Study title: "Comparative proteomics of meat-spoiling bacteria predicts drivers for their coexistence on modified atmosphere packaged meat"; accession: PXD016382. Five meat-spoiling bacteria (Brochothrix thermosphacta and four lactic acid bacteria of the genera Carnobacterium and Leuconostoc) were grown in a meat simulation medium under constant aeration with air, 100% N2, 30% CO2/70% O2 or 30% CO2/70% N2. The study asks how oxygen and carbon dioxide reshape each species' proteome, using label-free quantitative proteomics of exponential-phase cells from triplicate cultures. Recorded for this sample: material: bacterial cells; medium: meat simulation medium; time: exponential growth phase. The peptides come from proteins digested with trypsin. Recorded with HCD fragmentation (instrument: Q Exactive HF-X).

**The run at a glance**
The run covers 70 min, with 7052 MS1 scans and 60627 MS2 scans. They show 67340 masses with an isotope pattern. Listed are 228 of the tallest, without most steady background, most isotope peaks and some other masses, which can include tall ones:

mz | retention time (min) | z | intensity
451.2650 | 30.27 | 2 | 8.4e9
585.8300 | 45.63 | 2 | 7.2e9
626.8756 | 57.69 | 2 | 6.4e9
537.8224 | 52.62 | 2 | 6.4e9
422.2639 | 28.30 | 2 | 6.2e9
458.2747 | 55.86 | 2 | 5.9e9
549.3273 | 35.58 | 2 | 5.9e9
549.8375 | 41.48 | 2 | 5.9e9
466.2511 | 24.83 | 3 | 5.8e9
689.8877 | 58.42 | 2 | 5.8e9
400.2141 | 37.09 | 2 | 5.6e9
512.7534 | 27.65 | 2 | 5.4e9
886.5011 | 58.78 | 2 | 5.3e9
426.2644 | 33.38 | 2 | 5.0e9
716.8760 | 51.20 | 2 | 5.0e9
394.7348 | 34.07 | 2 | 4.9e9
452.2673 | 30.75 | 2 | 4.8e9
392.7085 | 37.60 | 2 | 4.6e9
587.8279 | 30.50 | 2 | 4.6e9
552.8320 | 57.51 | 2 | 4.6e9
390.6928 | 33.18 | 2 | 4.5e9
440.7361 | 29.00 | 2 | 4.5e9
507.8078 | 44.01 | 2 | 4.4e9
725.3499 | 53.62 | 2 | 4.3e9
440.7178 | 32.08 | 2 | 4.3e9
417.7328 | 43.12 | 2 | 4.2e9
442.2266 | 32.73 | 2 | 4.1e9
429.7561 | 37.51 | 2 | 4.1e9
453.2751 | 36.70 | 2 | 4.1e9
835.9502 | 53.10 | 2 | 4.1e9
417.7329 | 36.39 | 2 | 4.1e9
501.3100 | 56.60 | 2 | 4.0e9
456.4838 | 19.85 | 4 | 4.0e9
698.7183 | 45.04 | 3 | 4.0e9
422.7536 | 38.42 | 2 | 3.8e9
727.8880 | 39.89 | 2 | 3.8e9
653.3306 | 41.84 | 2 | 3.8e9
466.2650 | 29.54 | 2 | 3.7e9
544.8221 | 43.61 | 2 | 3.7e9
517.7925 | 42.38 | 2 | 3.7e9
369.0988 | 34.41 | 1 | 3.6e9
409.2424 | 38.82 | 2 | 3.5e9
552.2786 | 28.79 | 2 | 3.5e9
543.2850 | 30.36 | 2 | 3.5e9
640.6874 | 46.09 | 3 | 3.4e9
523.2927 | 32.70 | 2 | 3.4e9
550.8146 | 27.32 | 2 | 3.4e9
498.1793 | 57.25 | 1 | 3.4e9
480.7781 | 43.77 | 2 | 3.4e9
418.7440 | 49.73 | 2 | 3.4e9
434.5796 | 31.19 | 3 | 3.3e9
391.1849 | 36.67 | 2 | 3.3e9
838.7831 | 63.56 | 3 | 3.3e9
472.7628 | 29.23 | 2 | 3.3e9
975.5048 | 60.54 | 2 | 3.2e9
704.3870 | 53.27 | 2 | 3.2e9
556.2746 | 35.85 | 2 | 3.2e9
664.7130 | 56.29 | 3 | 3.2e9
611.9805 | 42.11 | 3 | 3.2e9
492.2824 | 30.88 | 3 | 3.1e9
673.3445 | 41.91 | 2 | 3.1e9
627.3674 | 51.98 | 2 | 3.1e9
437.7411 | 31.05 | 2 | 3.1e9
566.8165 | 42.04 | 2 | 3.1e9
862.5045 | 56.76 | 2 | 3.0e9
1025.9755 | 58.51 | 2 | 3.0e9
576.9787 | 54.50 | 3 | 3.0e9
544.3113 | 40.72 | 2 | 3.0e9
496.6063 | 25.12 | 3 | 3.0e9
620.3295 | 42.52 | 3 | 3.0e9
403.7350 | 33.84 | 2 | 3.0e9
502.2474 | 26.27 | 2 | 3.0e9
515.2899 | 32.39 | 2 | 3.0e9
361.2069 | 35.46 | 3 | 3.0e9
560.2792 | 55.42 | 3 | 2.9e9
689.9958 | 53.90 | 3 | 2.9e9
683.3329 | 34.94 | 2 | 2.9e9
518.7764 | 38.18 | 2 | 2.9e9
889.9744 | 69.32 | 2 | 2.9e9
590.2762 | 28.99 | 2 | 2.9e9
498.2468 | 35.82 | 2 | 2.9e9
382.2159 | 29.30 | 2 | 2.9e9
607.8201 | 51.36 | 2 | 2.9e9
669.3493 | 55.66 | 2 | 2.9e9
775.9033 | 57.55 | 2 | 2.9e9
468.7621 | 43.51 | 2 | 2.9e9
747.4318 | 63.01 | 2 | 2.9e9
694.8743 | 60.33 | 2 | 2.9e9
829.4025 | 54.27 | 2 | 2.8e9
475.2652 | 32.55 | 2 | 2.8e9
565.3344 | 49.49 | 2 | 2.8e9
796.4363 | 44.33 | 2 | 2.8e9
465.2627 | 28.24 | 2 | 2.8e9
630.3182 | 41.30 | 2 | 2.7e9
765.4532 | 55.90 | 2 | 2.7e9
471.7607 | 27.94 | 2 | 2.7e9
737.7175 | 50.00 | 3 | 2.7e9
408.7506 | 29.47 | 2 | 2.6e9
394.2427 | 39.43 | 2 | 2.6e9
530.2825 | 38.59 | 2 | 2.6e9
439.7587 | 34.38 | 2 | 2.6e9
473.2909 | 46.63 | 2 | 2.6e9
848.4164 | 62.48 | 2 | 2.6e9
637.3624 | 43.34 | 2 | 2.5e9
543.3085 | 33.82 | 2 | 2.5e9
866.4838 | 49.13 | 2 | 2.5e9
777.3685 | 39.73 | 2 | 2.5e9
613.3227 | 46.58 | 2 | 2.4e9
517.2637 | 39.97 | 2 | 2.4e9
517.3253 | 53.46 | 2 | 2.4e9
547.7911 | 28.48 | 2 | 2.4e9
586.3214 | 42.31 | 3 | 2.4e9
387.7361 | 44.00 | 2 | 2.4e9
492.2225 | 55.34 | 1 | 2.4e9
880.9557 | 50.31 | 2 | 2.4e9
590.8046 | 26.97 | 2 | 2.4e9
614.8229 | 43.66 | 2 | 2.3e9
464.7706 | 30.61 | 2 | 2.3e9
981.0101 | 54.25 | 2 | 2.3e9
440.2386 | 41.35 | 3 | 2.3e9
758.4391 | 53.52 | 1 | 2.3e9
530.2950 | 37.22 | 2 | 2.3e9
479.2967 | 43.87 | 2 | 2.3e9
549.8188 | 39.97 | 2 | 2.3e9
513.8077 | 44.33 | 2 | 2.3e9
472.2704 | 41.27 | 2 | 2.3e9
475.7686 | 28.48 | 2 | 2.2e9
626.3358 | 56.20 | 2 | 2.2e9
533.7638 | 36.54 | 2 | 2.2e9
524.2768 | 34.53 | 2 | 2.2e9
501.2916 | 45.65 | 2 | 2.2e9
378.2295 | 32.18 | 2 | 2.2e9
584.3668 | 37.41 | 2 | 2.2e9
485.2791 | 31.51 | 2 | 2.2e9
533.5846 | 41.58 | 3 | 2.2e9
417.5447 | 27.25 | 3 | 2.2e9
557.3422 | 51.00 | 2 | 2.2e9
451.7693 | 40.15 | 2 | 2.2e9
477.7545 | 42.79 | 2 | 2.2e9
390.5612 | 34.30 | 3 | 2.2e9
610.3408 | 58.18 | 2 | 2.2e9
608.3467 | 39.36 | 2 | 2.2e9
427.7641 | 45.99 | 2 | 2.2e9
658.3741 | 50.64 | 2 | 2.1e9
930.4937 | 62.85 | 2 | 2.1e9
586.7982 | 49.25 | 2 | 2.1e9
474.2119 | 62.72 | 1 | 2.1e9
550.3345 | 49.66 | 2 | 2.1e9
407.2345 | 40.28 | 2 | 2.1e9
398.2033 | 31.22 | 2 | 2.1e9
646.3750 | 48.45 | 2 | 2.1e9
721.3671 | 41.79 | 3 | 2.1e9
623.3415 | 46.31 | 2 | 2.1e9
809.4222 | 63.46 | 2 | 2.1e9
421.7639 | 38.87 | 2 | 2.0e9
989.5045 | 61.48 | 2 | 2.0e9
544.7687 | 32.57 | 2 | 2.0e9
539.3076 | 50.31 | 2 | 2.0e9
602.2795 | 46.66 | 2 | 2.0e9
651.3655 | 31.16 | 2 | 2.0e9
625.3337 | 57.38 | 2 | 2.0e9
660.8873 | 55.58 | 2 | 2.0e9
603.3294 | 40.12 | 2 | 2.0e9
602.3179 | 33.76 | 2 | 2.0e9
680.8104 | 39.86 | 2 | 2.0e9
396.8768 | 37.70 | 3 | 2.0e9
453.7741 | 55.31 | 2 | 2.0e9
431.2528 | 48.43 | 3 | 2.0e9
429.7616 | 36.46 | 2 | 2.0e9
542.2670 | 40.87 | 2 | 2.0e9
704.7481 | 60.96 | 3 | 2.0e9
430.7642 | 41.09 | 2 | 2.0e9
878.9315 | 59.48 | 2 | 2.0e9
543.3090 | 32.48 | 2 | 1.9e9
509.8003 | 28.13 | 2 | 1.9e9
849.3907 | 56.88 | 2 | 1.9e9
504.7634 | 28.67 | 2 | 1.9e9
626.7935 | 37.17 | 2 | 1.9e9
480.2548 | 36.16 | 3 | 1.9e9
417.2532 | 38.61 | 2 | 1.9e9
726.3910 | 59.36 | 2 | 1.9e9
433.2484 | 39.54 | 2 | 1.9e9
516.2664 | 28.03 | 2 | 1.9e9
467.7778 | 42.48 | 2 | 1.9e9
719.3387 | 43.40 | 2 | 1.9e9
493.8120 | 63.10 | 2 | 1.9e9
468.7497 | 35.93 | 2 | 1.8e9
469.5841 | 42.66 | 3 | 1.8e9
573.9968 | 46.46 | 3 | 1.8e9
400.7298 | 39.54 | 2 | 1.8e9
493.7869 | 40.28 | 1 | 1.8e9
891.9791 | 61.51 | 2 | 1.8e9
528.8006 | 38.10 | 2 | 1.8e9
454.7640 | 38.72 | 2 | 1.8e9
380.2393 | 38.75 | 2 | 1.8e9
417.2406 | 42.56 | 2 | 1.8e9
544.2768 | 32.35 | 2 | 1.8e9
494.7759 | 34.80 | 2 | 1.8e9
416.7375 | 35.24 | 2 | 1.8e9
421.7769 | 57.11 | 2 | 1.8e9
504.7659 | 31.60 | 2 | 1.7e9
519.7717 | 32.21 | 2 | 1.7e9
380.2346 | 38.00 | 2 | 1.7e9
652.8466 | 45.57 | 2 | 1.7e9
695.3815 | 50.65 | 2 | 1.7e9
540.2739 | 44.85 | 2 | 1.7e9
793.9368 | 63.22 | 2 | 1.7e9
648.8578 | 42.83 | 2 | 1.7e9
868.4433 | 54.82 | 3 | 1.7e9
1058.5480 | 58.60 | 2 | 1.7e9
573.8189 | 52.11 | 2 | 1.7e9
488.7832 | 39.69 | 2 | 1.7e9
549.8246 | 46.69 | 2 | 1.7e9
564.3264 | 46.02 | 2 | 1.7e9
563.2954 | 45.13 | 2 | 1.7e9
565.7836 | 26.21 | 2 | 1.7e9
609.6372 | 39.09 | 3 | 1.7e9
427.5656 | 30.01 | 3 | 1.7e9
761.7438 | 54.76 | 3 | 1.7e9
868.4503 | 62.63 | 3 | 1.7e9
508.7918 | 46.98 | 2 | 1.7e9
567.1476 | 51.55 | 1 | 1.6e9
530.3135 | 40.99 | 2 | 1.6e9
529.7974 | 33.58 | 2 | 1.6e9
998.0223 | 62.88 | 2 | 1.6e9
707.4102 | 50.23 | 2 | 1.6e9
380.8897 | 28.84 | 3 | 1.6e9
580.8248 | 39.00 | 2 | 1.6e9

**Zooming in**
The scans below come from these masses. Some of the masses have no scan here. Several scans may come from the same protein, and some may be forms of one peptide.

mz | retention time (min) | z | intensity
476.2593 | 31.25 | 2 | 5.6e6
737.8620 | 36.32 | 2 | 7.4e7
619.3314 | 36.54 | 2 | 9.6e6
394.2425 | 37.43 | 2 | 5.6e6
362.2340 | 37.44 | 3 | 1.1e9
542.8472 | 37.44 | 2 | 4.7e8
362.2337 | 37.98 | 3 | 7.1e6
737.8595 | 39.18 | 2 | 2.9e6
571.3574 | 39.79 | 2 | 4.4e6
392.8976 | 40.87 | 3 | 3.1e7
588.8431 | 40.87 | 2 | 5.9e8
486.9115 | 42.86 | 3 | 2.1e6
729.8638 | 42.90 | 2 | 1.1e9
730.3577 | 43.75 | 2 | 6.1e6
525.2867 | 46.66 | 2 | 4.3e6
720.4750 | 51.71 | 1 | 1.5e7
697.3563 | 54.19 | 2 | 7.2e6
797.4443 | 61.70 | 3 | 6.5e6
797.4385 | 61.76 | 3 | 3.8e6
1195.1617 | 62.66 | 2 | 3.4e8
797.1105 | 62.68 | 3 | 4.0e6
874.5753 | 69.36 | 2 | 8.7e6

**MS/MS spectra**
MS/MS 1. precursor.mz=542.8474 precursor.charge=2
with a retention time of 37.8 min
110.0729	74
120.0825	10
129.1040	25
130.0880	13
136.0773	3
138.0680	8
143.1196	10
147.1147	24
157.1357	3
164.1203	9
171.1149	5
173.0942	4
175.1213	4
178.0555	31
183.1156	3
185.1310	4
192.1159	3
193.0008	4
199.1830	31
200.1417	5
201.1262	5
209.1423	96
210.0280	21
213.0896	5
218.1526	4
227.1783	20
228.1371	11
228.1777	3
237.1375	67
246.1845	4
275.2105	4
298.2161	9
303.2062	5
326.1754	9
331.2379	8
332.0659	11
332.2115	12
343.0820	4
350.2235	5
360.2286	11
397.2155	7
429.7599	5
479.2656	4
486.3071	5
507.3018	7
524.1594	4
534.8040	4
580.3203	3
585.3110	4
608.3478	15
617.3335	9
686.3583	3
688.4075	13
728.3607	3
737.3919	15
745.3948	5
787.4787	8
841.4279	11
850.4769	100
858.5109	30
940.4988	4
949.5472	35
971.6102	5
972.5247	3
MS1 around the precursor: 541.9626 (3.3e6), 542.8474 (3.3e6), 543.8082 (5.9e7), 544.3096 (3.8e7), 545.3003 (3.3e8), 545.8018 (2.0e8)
ID: ILAVGQLDKK
Reliability: secure, 99%
Fragment assignments:
129.1040	y1-H2O+
130.0880	y1-NH3+
147.1147	y1+
199.1830	a2+
227.1783	b2+
275.2105	y2+
298.2161	b3+
429.7599	y8++
486.3071	y9++
688.4075	y6+
787.4787	y7+
858.5109	y8+
971.6102	y9+
Looks chimeric with: HVLETFGGVK, charge 2, m/z 543.81; its peaks: b2+ 237.1375, y2+ 246.1845, y3+ 303.2062, b3+ 350.2235, y4+ 360.2286, b4+ 479.2656, y5+ 507.3018, b5+ 580.3203, y6+ 608.3478, y7+ 737.3919, b8+ 841.4279, y8+ 850.4769, b9+ 940.4988, y9+ 949.5472

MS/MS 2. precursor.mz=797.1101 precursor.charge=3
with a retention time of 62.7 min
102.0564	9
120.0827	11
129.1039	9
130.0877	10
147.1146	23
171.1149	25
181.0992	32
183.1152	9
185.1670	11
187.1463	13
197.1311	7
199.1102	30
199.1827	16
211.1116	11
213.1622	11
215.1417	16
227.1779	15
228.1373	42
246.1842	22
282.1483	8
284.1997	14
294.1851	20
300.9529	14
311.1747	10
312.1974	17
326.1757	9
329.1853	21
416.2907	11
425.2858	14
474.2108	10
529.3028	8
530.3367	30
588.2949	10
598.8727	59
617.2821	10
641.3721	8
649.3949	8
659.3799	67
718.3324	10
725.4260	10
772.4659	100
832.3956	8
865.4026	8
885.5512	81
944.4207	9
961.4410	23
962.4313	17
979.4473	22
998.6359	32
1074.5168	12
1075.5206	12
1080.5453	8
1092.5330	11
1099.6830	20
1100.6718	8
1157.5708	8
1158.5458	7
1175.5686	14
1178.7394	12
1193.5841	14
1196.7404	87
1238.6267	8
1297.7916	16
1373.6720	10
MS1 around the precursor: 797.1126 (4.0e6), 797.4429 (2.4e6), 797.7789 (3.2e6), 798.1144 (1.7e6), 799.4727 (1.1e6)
ID: LNTFTDGTEITPTLLIENGIVK
Reliability: secure, 99%
Fragment assignments:
102.0564	E immonium
120.0827	F immonium
129.1039	y1-H2O+
130.0877	y1-NH3+
147.1146	y1+
171.1149	int GI
181.0992	int TP-H2O
185.1670	int IV-CO
187.1463	int IT-CO
197.1311	int IT-H2O
199.1102	int TP
199.1827	int LL-CO
211.1116	b2-NH3+
213.1622	int IV
215.1417	int IT
227.1779	int LL
228.1373	b2+
246.1842	y2+
294.1851	int ITP-H2O
311.1747	b3-H2O+
312.1974	int ITP
329.1853	b3+
416.2907	y4+
530.3367	y5+
598.8727	y11++
641.3721	y6-H2O+
649.3949	y12++
659.3799	y6+
772.4659	y7+
832.3956	b8-H2O+
885.5512	y8+
961.4410	b9-H2O+
979.4473	b9+
998.6359	y9+
1074.5168	b10-H2O+
1075.5206	b10-H2O+ 13C
1092.5330	b10+
1099.6830	y10+
1175.5686	b11-H2O+
1193.5841	b11+
1196.7404	y11+
1297.7916	y12+
1373.6720	b13-H2O+

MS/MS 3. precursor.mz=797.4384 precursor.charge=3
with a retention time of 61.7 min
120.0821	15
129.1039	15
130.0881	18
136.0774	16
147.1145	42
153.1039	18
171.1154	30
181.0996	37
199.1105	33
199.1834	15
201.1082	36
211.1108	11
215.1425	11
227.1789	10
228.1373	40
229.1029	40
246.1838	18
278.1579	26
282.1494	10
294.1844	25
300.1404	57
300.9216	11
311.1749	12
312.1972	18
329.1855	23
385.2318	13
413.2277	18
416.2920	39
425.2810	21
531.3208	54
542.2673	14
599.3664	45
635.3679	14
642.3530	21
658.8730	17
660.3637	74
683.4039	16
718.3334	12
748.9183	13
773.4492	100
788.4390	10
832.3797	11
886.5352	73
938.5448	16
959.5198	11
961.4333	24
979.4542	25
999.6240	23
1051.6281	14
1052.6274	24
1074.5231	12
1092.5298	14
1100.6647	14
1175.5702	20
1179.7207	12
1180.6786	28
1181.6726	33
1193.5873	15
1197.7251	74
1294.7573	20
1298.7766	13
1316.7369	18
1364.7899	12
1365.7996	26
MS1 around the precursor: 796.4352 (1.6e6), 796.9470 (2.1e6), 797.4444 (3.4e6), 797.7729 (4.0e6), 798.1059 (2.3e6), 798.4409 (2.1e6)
Relative to scan 2, the neutral mass is about 0.98 Da heavier. Shared peaks include that scan's b2+, b3+, b9+, b10+, b11+, y1+, y2+ and y4+. Shifted by that mass: scan 2's y5+ to 531.3208, y6+ to 660.3637, y7+ to 773.4492, y8+ to 886.5352, y9+ to 999.6240.
ID: LNTFTDGTEITPTLLIEN[+0.9840]GIVK
Reliability: secure, 99%
Fragment assignments:
120.0821	F immonium
129.1039	y1-H2O+
130.0881	y1-NH3+
147.1145	y1+
171.1154	int GI
181.0996	int TP-H2O
199.1105	int TP
199.1834	int LL-CO
211.1108	b2-NH3+
215.1425	int IT
227.1789	int LL
228.1373	b2+
246.1838	y2+
294.1844	int ITP-H2O
311.1749	b3-H2O+
312.1972	int ITP
329.1855	b3+
416.2920	y4+
425.2810	int PTLL
531.3208	y5+
599.3664	y11++
642.3530	y6-H2O+
660.3637	y6+
773.4492	y7+
886.5352	y8+
961.4333	b9-H2O+
979.4542	b9+
999.6240	y9+
1074.5231	b10-H2O+
1092.5298	b10+
1100.6647	y10+
1175.5702	b11-H2O+
1179.7207	y11-H2O+
1193.5873	b11+
1197.7251	y11+
1298.7766	y12+

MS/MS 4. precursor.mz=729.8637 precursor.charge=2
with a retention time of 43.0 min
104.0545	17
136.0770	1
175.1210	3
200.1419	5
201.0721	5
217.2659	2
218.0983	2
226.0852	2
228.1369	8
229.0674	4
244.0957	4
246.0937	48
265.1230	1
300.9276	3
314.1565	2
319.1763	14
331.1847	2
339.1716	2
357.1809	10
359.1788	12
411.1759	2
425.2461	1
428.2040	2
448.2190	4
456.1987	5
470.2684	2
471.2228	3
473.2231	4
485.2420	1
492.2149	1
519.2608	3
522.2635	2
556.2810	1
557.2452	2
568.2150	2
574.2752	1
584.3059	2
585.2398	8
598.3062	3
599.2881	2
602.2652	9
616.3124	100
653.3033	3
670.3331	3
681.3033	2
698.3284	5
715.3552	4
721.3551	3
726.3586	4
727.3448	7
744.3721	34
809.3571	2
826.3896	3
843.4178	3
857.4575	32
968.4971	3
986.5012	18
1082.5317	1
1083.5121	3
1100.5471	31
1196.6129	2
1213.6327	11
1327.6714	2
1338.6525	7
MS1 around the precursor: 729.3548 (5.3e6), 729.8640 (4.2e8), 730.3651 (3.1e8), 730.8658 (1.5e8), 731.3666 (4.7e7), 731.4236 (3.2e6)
ID: MNLNELQPAEGSR
Reliability: secure, 99%
Fragment assignments:
104.0545	M immonium
175.1210	y1+
200.1419	int NL-CO
218.0983	a2+
226.0852	int NE-H2O
228.1369	int NL
229.0674	b2-NH3+
244.0957	int NE
246.0937	b2+
319.1763	y3+
331.1847	a3+
339.1716	int LNE-H2O
357.1809	int LNE
359.1788	b3+
448.2190	y4+
456.1987	b4-NH3+
470.2684	int LNEL
471.2228	int NLNE
473.2231	b4+
485.2420	y9-NH3++
519.2608	y5+
574.2752	a5+
585.2398	b5-NH3+
598.3062	y6-H2O+
599.2881	y6-NH3+
602.2652	b5+
616.3124	y6+
698.3284	b6-NH3+
715.3552	b6+
721.3551	p-NH3++
726.3586	y7-H2O+
727.3448	y7-NH3+
744.3721	y7+
826.3896	b7-NH3+
843.4178	b7+
857.4575	y8+
968.4971	y9-H2O+
986.5012	y9+
1082.5317	y10-H2O+
1083.5121	y10-NH3+
1100.5471	y10+
1196.6129	y11-NH3+
1213.6327	y11+
1327.6714	y12+

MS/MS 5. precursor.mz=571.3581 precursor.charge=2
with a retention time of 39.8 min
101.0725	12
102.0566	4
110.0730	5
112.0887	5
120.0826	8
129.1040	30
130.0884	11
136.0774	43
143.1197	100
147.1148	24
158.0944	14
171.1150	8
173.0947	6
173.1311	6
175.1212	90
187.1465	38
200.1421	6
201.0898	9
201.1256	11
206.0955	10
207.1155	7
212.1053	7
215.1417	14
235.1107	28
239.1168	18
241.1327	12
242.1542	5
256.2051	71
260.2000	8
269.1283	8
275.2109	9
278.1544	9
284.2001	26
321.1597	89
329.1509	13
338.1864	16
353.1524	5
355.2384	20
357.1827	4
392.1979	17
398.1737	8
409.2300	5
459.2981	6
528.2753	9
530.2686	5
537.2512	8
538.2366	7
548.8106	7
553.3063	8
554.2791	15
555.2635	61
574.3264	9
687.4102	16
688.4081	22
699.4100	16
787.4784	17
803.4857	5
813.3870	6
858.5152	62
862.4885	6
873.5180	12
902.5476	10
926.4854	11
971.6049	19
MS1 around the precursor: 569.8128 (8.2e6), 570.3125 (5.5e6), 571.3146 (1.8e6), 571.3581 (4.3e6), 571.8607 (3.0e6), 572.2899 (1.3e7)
Against scan 1, this peptide measures about 57.02 Da heavier. Recurring here: scan 1's y1+, y2+, y6+, y7+, y8+ and y9+. Shifted by that mass: that scan's b2+ to 284.2001, b3+ to 355.2384.
ID: [+57.0215]-ILAVGQLDKK
Reliability: probable, 85%
Alternatives: another sequence or form (outside chance, 15%)
Fragment assignments:
101.0725	Q immonium
129.1040	y1-H2O+
130.0884	y1-NH3+
143.1197	a1+
147.1148	y1+
171.1150	b1+
256.2051	a2+
275.2109	y2+
284.2001	b2+
355.2384	b3+
357.1827	int QLD
688.4081	y6+
787.4784	y7+
858.5152	y8+
971.6049	y9+

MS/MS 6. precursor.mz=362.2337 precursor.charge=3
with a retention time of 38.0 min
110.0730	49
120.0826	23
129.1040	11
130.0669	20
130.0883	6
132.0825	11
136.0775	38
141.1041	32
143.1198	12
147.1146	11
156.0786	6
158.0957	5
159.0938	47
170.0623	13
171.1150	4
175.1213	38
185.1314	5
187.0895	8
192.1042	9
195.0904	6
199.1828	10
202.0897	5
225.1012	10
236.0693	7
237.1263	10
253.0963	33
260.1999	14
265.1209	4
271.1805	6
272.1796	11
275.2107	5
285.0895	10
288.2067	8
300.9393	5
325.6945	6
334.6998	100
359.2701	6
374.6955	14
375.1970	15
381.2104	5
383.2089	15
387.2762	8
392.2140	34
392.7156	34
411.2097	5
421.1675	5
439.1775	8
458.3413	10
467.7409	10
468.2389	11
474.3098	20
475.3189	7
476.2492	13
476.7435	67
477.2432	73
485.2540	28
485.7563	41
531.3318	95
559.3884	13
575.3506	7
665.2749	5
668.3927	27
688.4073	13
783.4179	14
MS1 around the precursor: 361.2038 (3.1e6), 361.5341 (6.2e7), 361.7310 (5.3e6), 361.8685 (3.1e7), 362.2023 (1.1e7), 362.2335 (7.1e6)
Same neutral mass as scan 1, in a different charge state and at about the same time. Shared peaks include scan 1's y1+, y2+ and y6+.
ID: ILAVGQLDKK
Reliability: probable, 90%
Fragment assignments:
129.1040	y1-H2O+
130.0883	y1-NH3+
147.1146	y1+
199.1828	a2+
275.2107	y2+
688.4073	y6+

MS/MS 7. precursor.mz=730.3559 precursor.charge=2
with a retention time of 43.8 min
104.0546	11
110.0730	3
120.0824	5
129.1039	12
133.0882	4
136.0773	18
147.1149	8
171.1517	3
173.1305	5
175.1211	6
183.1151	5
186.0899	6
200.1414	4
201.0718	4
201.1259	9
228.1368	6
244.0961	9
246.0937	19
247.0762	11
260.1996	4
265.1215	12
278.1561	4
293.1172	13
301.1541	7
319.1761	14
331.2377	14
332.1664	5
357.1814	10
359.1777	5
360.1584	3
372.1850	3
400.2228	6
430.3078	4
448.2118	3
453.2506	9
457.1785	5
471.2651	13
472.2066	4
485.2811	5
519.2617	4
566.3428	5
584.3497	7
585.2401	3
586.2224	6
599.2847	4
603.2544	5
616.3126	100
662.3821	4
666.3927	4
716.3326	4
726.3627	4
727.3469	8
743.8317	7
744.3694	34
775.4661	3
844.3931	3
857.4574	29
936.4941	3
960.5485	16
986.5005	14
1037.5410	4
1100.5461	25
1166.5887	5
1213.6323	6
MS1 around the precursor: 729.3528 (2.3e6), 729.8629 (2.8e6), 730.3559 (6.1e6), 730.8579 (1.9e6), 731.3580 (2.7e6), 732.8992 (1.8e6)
Against scan 4, this peptide measures about 0.98 Da heavier. Recurring here: scan 4's y4+, y5+, y6+, y7+, y8+, y9+, y10+ and y11+. Moved by the same mass: scan 4's b2+ to 247.0762, b3+ to 360.1584, b5+ to 603.2544, b6+ to 716.3326, b7+ to 844.3931.
ID: MN[+0.9840]LNELQPAEGSR
Reliability: secure, 98%
Fragment assignments:
104.0546	M immonium
175.1211	y1+
200.1414	int LN-CO
228.1368	int LN
244.0961	int NE
247.0762	b2+
319.1761	y3+
332.1664	a3+
357.1814	int LNE
360.1584	b3+
448.2118	y4+
457.1785	b4-NH3+
472.2066	int N[+0.9840]LNE
519.2617	y5+
585.2401	b5-H2O+
586.2224	b5-NH3+
599.2847	y6-NH3+
603.2544	b5+
616.3126	y6+
716.3326	b6+
726.3627	y7-H2O+
727.3469	y7-NH3+
744.3694	y7+
844.3931	b7+
857.4574	y8+
986.5005	y9+
1100.5461	y10+
1213.6323	y11+

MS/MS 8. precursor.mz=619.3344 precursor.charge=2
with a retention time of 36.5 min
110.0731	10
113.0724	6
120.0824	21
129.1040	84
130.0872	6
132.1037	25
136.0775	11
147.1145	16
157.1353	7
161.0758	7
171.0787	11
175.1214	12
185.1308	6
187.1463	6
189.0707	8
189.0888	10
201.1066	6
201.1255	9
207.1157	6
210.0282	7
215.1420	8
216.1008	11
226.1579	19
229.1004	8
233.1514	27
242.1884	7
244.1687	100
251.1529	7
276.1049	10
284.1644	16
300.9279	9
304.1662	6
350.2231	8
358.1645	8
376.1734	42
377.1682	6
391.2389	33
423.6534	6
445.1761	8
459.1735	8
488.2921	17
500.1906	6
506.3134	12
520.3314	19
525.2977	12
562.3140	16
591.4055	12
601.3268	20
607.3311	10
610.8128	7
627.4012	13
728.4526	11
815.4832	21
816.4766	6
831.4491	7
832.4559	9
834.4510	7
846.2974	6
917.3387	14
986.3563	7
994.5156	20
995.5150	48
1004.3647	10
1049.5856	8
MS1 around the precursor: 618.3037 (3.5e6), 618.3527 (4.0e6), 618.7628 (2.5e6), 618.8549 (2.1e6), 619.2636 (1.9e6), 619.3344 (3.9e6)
ID: GMSFSTGGPIKR
Reliability: probable, 90%
Fragment assignments:
120.0824	F immonium
161.0758	a2+
175.1214	y1+
189.0707	b2+
276.1049	b3+
525.2977	y10++
610.8128	p-NH3++
627.4012	y6+
728.4526	y7+
815.4832	y8+
1049.5856	y10+

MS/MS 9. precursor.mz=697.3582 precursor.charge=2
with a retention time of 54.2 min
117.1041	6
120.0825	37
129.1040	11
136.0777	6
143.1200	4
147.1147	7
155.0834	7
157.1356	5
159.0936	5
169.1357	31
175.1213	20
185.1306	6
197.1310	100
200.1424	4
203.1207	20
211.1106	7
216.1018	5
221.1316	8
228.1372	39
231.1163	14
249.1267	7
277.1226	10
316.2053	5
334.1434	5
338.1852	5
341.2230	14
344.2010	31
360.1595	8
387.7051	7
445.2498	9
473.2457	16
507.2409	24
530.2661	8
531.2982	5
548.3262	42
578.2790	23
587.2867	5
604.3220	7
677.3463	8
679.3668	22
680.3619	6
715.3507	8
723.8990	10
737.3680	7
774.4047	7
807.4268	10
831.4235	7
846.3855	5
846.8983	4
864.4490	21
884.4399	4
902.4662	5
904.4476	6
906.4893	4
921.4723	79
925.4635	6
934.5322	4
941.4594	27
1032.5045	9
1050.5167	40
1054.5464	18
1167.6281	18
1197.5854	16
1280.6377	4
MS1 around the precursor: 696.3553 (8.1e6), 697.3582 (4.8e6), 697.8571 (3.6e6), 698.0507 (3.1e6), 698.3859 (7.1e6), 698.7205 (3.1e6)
ID: [+26.0157]-LGFEGGQMPLYR
Reliability: probable, 90%
Fragment assignments:
120.0825	F immonium
136.0777	Y immonium
169.1357	a2+
175.1213	y1+
197.1310	b2+
249.1267	int FE-CO
277.1226	int FE
316.2053	a3+
334.1434	int GFE
338.1852	y2+
344.2010	b3+
445.2498	a4+
473.2457	b4+
530.2661	b5+
531.2982	y4-NH3+
548.3262	y4+
587.2867	b6+
679.3668	y5+
715.3507	b7+
807.4268	y6+
846.3855	b8+
864.4490	y7+
904.4476	y8-NH3+
921.4723	y8+
1032.5045	y9-H2O+
1050.5167	y9+
1197.5854	y10+

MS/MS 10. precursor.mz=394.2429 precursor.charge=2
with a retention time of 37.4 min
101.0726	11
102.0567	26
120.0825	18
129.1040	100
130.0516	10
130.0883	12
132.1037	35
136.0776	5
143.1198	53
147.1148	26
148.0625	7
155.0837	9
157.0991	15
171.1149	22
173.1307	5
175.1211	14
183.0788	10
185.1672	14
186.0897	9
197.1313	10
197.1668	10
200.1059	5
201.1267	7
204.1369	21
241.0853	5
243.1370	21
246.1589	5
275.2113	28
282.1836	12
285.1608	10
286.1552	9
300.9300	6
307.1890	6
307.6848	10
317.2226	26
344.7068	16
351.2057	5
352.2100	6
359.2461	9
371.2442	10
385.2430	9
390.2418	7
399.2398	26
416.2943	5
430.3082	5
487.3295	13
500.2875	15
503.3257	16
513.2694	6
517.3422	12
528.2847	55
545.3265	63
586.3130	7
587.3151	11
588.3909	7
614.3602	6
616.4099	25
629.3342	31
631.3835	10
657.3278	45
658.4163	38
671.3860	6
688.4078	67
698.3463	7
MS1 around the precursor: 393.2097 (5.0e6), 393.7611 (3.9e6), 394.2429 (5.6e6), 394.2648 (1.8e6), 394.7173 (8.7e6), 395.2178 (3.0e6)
Against scan 6, the neutral mass is about 297.21 Da lighter. Shared peaks include scan 6's y1+, y2+ and y6+.
ID: VGQLDKK
Reliability: secure, 99%
Fragment assignments:
101.0726	Q immonium
129.1040	a2+
130.0883	y1-NH3+
147.1148	y1+
157.0991	b2+
275.2113	y2+
285.1608	b3+
307.1890	y5-H2O++
307.6848	y5-NH3++
344.7068	y6++
390.2418	y3+
503.3257	y4+
513.2694	b5+
614.3602	y5-NH3+
631.3835	y5+
671.3860	y6-NH3+
688.4078	y6+

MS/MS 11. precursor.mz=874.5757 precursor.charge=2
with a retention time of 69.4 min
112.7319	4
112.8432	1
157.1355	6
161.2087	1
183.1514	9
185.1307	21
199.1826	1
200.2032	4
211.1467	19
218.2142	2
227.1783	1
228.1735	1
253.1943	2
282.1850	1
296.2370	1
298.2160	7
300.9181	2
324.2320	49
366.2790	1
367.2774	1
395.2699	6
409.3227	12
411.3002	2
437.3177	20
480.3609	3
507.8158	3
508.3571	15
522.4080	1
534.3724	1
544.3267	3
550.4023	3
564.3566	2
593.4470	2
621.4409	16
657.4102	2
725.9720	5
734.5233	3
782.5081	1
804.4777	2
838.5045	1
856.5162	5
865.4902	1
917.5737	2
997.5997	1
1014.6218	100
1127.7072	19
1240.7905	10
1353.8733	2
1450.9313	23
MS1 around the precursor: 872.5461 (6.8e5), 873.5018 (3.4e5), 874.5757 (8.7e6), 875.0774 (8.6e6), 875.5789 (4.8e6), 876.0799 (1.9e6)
ID: AIIPLLIPLFIGALQR
Reliability: secure, 99%
Fragment assignments:
157.1355	a2+
183.1514	int IP-CO
185.1307	b2+
199.1826	int II-CO
211.1467	int IP
227.1783	int II
298.2160	b3+
324.2320	int IIP
367.2774	a4+
395.2699	b4+
437.3177	int IIPL
480.3609	a5+
507.8158	y9++
508.3571	b5+
534.3724	int PLLIP
544.3267	y5+
564.3566	y10++
593.4470	a6+
621.4409	b6+
657.4102	y6+
725.9720	y13++
734.5233	b7+
782.5081	y14++
804.4777	y7+
917.5737	y8+
997.5997	y9-NH3+
1014.6218	y9+
1127.7072	y10+
1240.7905	y11+
1353.8733	y12+
1450.9313	y13+

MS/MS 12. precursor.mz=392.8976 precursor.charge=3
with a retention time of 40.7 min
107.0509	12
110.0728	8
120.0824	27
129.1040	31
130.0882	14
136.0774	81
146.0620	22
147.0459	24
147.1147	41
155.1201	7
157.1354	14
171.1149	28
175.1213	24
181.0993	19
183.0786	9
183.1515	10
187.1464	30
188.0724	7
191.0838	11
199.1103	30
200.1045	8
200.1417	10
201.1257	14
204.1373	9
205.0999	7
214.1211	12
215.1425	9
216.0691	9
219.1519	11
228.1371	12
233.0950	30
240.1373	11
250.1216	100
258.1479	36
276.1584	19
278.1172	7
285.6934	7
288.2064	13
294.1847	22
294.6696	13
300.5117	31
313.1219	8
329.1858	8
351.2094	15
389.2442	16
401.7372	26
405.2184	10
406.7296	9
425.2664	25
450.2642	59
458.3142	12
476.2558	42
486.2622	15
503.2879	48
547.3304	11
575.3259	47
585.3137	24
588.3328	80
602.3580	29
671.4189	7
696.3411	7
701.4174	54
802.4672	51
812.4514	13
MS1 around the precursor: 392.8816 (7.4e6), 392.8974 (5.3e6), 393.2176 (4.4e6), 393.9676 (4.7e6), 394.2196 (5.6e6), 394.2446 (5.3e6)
ID: KEFAVVNLEK
Reliability: secure, 99%
Fragment assignments:
120.0824	F immonium
129.1040	y1-H2O+
130.0882	y1-NH3+
147.1147	y1+
240.1373	b2-H2O+
258.1479	b2+
276.1584	y2+
329.1858	b6-NH3++
389.2442	y3+
405.2184	b3+
476.2558	b4+
486.2622	y4-NH3+
503.2879	y4+
547.3304	a5+
575.3259	b5+
602.3580	y5+
Looks chimeric with: NYPTIYHLR, charge 3, m/z 392.88; its peaks: y1+ 175.1213, b2+ 278.1172, y2+ 288.2064, y3+ 425.2664, y4+ 588.3328, y5+ 701.4174, y6+ 802.4672

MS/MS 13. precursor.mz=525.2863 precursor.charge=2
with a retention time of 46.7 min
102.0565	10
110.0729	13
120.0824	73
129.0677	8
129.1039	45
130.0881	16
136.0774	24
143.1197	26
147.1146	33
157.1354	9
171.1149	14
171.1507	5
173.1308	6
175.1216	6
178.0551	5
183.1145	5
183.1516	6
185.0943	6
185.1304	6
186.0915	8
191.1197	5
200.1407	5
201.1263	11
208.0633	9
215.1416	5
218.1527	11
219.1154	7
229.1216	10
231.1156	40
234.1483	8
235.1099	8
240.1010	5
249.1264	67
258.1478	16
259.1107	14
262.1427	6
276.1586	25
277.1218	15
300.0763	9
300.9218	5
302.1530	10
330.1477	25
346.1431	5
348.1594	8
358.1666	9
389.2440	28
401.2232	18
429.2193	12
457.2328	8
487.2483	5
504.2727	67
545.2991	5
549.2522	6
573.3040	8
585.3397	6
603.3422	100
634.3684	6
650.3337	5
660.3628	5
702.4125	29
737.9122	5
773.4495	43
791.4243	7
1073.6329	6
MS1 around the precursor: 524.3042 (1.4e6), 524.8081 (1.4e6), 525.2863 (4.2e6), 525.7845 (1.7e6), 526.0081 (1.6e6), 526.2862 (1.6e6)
Against scan 12, this peptide measures about 127.11 Da lighter. Recurring here: that scan's y1+, y2+ and y3+.
ID: EFAVVN[+0.9840]LEK
Reliability: secure, 99%
Fragment assignments:
102.0565	a1+
120.0824	F immonium
129.1039	y1-H2O+
130.0881	y1-NH3+
143.1197	int AV-CO
147.1146	y1+
171.1149	int AV
191.1197	int FA-CO
201.1263	int N[+0.9840]L-CO
219.1154	int FA
229.1216	int N[+0.9840]L
249.1264	a2+
258.1478	y2-H2O+
259.1107	b2-H2O+
276.1586	y2+
277.1218	b2+
330.1477	b3-H2O+
348.1594	b3+
358.1666	int N[+0.9840]LE
389.2440	y3+
429.2193	b4-H2O+
457.2328	int VN[+0.9840]LE
487.2483	y4-NH3+
504.2727	y4+
603.3422	y5+
702.4125	y6+
773.4495	y7+

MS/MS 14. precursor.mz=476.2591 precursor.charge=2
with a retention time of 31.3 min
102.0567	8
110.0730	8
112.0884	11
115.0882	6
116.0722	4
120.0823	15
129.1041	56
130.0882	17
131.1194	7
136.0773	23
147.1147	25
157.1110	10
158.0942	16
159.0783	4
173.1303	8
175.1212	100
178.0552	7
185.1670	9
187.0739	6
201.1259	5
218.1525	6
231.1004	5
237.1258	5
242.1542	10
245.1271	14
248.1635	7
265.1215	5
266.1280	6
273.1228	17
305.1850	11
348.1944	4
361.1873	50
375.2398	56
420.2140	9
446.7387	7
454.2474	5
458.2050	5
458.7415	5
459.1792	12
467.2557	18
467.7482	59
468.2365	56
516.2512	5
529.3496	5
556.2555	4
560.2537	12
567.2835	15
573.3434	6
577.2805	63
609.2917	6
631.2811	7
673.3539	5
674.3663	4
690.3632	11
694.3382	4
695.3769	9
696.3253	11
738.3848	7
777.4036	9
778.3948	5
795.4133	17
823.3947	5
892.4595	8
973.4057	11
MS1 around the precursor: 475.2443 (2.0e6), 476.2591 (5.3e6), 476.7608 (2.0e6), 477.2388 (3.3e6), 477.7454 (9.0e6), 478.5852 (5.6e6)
ID: RGFTN[+0.9840]ISR
Reliability: secure, 99%
Fragment assignments:
112.0884	R-NH3 immonium
120.0823	F immonium
157.1110	y1-H2O+
158.0942	y1-NH3+
173.1303	int IS-CO
175.1212	y1+
201.1259	int IS
237.1258	y4-NH3++
245.1271	y2-NH3+
361.1873	y6-NH3++
375.2398	y3+
467.2557	p-H2O++
467.7482	p-NH3++
560.2537	b5-NH3+
577.2805	b5+
690.3632	b6+
738.3848	y6+
777.4036	b7+
778.3948	y7-NH3+
795.4133	y7+

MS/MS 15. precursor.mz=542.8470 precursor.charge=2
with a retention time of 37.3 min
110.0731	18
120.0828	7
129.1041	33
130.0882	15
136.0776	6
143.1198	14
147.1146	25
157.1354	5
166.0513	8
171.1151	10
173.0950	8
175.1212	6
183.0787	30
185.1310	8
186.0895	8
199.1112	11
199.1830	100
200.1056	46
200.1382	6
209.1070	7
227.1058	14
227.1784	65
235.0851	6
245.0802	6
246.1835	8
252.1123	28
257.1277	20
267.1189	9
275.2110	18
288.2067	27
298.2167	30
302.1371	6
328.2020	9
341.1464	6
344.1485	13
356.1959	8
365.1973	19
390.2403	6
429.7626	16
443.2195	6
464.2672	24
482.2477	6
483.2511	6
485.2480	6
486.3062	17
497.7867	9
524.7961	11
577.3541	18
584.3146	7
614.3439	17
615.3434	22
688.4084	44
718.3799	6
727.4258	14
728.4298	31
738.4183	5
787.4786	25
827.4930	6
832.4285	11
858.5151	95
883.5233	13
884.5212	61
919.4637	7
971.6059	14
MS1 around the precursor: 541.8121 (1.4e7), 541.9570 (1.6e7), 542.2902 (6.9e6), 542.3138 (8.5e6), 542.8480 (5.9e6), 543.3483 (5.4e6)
Same neutral mass as scan 6, at another charge. Recurring here: scan 6's y1+, y2+ and y6+.
ID: ILAVGQLDKK
Reliability: secure, 99%
Fragment assignments:
129.1041	y1-H2O+
130.0882	y1-NH3+
143.1198	int AV-CO
147.1146	y1+
157.1354	int LA-CO
171.1151	int AV
185.1310	int LA
186.0895	int GQ
199.1830	a2+
227.1784	b2+
275.2110	y2+
298.2167	b3+
356.1959	int AVGQ
390.2403	y3+
429.7626	y8++
486.3062	y9++
688.4084	y6+
787.4786	y7+
858.5151	y8+
971.6059	y9+

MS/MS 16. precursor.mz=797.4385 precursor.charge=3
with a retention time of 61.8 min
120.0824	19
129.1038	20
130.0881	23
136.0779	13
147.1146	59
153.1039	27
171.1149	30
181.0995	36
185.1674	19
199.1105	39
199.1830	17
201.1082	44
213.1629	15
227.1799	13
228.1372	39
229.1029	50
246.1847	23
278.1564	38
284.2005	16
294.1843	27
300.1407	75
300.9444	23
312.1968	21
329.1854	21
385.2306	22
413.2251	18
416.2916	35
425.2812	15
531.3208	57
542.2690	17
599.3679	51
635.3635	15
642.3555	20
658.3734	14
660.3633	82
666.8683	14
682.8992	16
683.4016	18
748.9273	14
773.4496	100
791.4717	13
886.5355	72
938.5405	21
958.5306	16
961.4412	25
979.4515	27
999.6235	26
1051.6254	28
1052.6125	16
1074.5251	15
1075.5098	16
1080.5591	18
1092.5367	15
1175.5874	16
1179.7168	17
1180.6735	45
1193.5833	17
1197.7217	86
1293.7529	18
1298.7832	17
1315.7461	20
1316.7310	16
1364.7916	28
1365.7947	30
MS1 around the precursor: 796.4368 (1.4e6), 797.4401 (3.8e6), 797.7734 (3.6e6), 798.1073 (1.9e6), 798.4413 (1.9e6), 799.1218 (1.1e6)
The same precursor as scan 3 and at about the same time. Recurring here: that scan's y5+, y6+, y7+, y8+, y9+, y11+, y11++ and y12+.
ID: LNTFTDGTEITPTLLIEN[+0.9840]GIVK
Reliability: secure, 99%
Fragment assignments:
120.0824	F immonium
129.1038	y1-H2O+
130.0881	y1-NH3+
147.1146	y1+
171.1149	int GI
181.0995	int TP-H2O
185.1674	int IV-CO
199.1105	int TP
199.1830	int LL-CO
213.1629	int IV
227.1799	int LL
228.1372	b2+
246.1847	y2+
294.1843	int ITP-H2O
312.1968	int ITP
329.1854	b3+
416.2916	y4+
425.2812	int PTLL
531.3208	y5+
599.3679	y11++
642.3555	y6-H2O+
660.3633	y6+
773.4496	y7+
886.5355	y8+
961.4412	b9-H2O+
979.4515	b9+
999.6235	y9+
1074.5251	b10-H2O+
1075.5098	b10-NH3+
1092.5367	b10+
1179.7168	y11-H2O+
1193.5833	b11+
1197.7217	y11+
1298.7832	y12+

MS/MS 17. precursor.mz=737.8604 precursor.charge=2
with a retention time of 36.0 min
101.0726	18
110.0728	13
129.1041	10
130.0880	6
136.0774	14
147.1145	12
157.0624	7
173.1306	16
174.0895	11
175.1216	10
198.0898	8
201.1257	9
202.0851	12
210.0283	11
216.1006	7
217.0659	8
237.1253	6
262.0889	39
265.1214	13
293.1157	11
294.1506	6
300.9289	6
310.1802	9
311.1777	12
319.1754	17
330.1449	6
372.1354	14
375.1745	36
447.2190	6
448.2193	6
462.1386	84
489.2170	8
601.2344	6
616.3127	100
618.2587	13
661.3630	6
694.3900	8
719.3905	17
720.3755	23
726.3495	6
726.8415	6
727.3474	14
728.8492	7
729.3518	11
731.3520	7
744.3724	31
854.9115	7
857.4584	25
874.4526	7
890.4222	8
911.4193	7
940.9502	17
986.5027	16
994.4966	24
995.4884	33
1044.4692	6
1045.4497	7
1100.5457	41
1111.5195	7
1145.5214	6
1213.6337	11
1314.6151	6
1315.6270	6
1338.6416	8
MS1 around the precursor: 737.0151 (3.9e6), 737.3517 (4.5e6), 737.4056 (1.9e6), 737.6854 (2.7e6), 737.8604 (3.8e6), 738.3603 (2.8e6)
Relative to scan 4, this peptide measures about 15.99 Da heavier. Shared peaks include that scan's y3+, y4+, y6+, y7+, y8+, y9+, y10+ and y11+. Moved by the same mass: that scan's b2+ to 262.0889, b3+ to 375.1745, b4+ to 489.2170, b5+ to 618.2587, b6+ to 731.3520.
ID: M[+15.9949]NLNELQPAEGSR
Reliability: secure, 99%
Fragment assignments:
101.0726	Q immonium
175.1216	y1+
198.0898	b2-CH4SO+
262.0889	b2+
311.1777	b3-CH4SO+
319.1754	y3+
375.1745	b3+
448.2193	y4+
489.2170	b4+
601.2344	b5-NH3+
616.3127	y6+
618.2587	b5+
727.3474	y7-NH3+
728.8492	p-H2O++
729.3518	p-NH3++
731.3520	b6+
744.3724	y7+
857.4584	y8+
986.5027	y9+
1100.5457	y10+
1213.6337	y11+

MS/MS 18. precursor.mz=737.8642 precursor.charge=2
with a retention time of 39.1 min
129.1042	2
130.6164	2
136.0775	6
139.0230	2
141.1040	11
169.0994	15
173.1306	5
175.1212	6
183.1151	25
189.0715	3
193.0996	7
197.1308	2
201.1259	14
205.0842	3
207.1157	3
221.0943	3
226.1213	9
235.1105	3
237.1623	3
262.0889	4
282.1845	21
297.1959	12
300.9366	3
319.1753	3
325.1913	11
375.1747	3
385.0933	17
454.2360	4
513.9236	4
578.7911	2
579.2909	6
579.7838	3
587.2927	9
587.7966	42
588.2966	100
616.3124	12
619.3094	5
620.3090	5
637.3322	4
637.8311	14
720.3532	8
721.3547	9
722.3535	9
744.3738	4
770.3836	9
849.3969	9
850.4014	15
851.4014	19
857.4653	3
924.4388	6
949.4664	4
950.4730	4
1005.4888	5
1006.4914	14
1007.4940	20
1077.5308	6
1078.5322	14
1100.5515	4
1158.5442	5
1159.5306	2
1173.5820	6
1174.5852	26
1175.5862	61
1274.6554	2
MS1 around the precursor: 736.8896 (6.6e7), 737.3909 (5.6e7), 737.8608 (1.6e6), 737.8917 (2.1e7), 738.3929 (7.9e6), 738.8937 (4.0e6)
Same precursor as scan 17, but 3 min later. Recurring here: scan 17's b2+, b3+, y1+, y3+, y6+, y7+, y8+ and y10+.
ID: M[+15.9949]NLNELQPAEGSR
Reliability: probable, 90%
Fragment assignments:
175.1212	y1+
262.0889	b2+
319.1753	y3+
375.1747	b3+
616.3124	y6+
744.3738	y7+
857.4653	y8+
1100.5515	y10+
Looks chimeric with: VTVPAGVETGQQMR, charge 2, m/z 736.89; its peaks: b2+ 201.1259, y5+ 619.3094, y6+ 720.3532, y7+ 849.3969, y9+ 1005.4888, y11+ 1173.5820

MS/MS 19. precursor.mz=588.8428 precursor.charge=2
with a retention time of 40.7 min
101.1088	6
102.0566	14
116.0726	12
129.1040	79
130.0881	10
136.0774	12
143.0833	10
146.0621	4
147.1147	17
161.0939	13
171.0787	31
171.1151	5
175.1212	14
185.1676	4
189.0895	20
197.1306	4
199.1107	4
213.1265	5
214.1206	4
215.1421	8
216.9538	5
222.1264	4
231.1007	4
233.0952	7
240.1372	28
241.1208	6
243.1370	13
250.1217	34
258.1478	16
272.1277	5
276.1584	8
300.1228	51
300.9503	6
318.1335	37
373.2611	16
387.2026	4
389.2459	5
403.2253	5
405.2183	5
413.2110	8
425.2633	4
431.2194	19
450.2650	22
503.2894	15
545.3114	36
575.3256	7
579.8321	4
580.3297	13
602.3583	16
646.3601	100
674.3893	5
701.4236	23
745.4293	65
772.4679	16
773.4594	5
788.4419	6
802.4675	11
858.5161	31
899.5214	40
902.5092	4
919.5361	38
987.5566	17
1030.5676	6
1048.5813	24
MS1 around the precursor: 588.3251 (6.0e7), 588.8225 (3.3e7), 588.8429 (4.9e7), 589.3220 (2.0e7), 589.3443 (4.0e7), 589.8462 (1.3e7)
Same neutral mass as scan 12, in a different charge state and at about the same time. The peaks in common include that scan's b2+, b3+, b5+, y1+, y2+, y3+, y4+ and y5+.
ID: KEFAVVNLEK
Reliability: secure, 99%
Fragment assignments:
101.1088	a1+
102.0566	E immonium
129.1040	y1-H2O+
130.0881	y1-NH3+
147.1147	y1+
240.1372	b2-H2O+
241.1208	b2-NH3+
258.1478	b2+
276.1584	y2+
389.2459	y3+
405.2183	b3+
503.2894	y4+
575.3256	b5+
579.8321	p-H2O++
580.3297	p-NH3++
602.3583	y5+
674.3893	b6+
701.4236	y6+
772.4679	y7+
788.4419	b7+
902.5092	y8-NH3+
919.5361	y8+
1030.5676	b9+
1048.5813	y9+
Looks chimeric with: STELVTGDVVR, charge 2, m/z 588.33; its peaks: y1+ 175.1212, b2+ 189.0895, b3+ 318.1335, y3+ 373.2611, b4+ 431.2194, y5+ 545.3114, y6+ 646.3601, y7+ 745.4293, y8+ 858.5161, y9+ 987.5566

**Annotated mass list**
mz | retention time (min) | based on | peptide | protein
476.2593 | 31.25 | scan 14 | RGFTN[+0.9840]ISR | rplO
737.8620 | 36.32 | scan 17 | M[+15.9949]NLNELQPAEGSR | rplO
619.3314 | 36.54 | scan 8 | GMSFSTGGPIKR | ecfT
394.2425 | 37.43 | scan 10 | VGQLDKK | rplO
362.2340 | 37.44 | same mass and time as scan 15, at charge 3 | ILAVGQLDKK | rplO
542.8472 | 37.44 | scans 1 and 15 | ILAVGQLDKK | rplO
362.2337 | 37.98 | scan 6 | ILAVGQLDKK | rplO
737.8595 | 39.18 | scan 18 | M[+15.9949]NLNELQPAEGSR | rplO
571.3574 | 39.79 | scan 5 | [+57.0215]-ILAVGQLDKK | rplO
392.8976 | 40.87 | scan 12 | KEFAVVNLEK | rplO
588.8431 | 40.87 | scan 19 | KEFAVVNLEK | rplO
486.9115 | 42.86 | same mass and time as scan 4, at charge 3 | MNLNELQPAEGSR | rplO
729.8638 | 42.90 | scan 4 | MNLNELQPAEGSR | rplO
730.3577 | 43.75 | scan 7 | MN[+0.9840]LNELQPAEGSR | rplO
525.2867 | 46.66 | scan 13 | EFAVVN[+0.9840]LEK | rplO
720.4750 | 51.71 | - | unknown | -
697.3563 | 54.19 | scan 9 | [+26.0157]-LGFEGGQMPLYR | rplO
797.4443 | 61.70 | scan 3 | LNTFTDGTEITPTLLIEN[+0.9840]GIVK | rplO
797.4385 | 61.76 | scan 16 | LNTFTDGTEITPTLLIEN[+0.9840]GIVK | rplO
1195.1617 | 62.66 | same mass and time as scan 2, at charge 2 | LNTFTDGTEITPTLLIENGIVK | rplO
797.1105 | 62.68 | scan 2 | LNTFTDGTEITPTLLIENGIVK | rplO
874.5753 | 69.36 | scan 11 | AIIPLLIPLFIGALQR | ecfT

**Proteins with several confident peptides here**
- Scans 1, 2, 3, 4, 5, 6, 7, 9, 10, 12, 13, 14, 15, 16, 17, 18 and 19: 8 peptides of Large ribosomal subunit protein uL15 (rplO, A0AB35G061). These scans cover residues 1-13, 46-57, 62-101 and 109-118 of its 144 residues.
- Scans 8 and 11: 2 peptides of Energy-coupling factor transporter transmembrane protein EcfT (ecfT, A0AB35FZS6). These scans cover residues 185-196 and 199-214 of its 268 residues.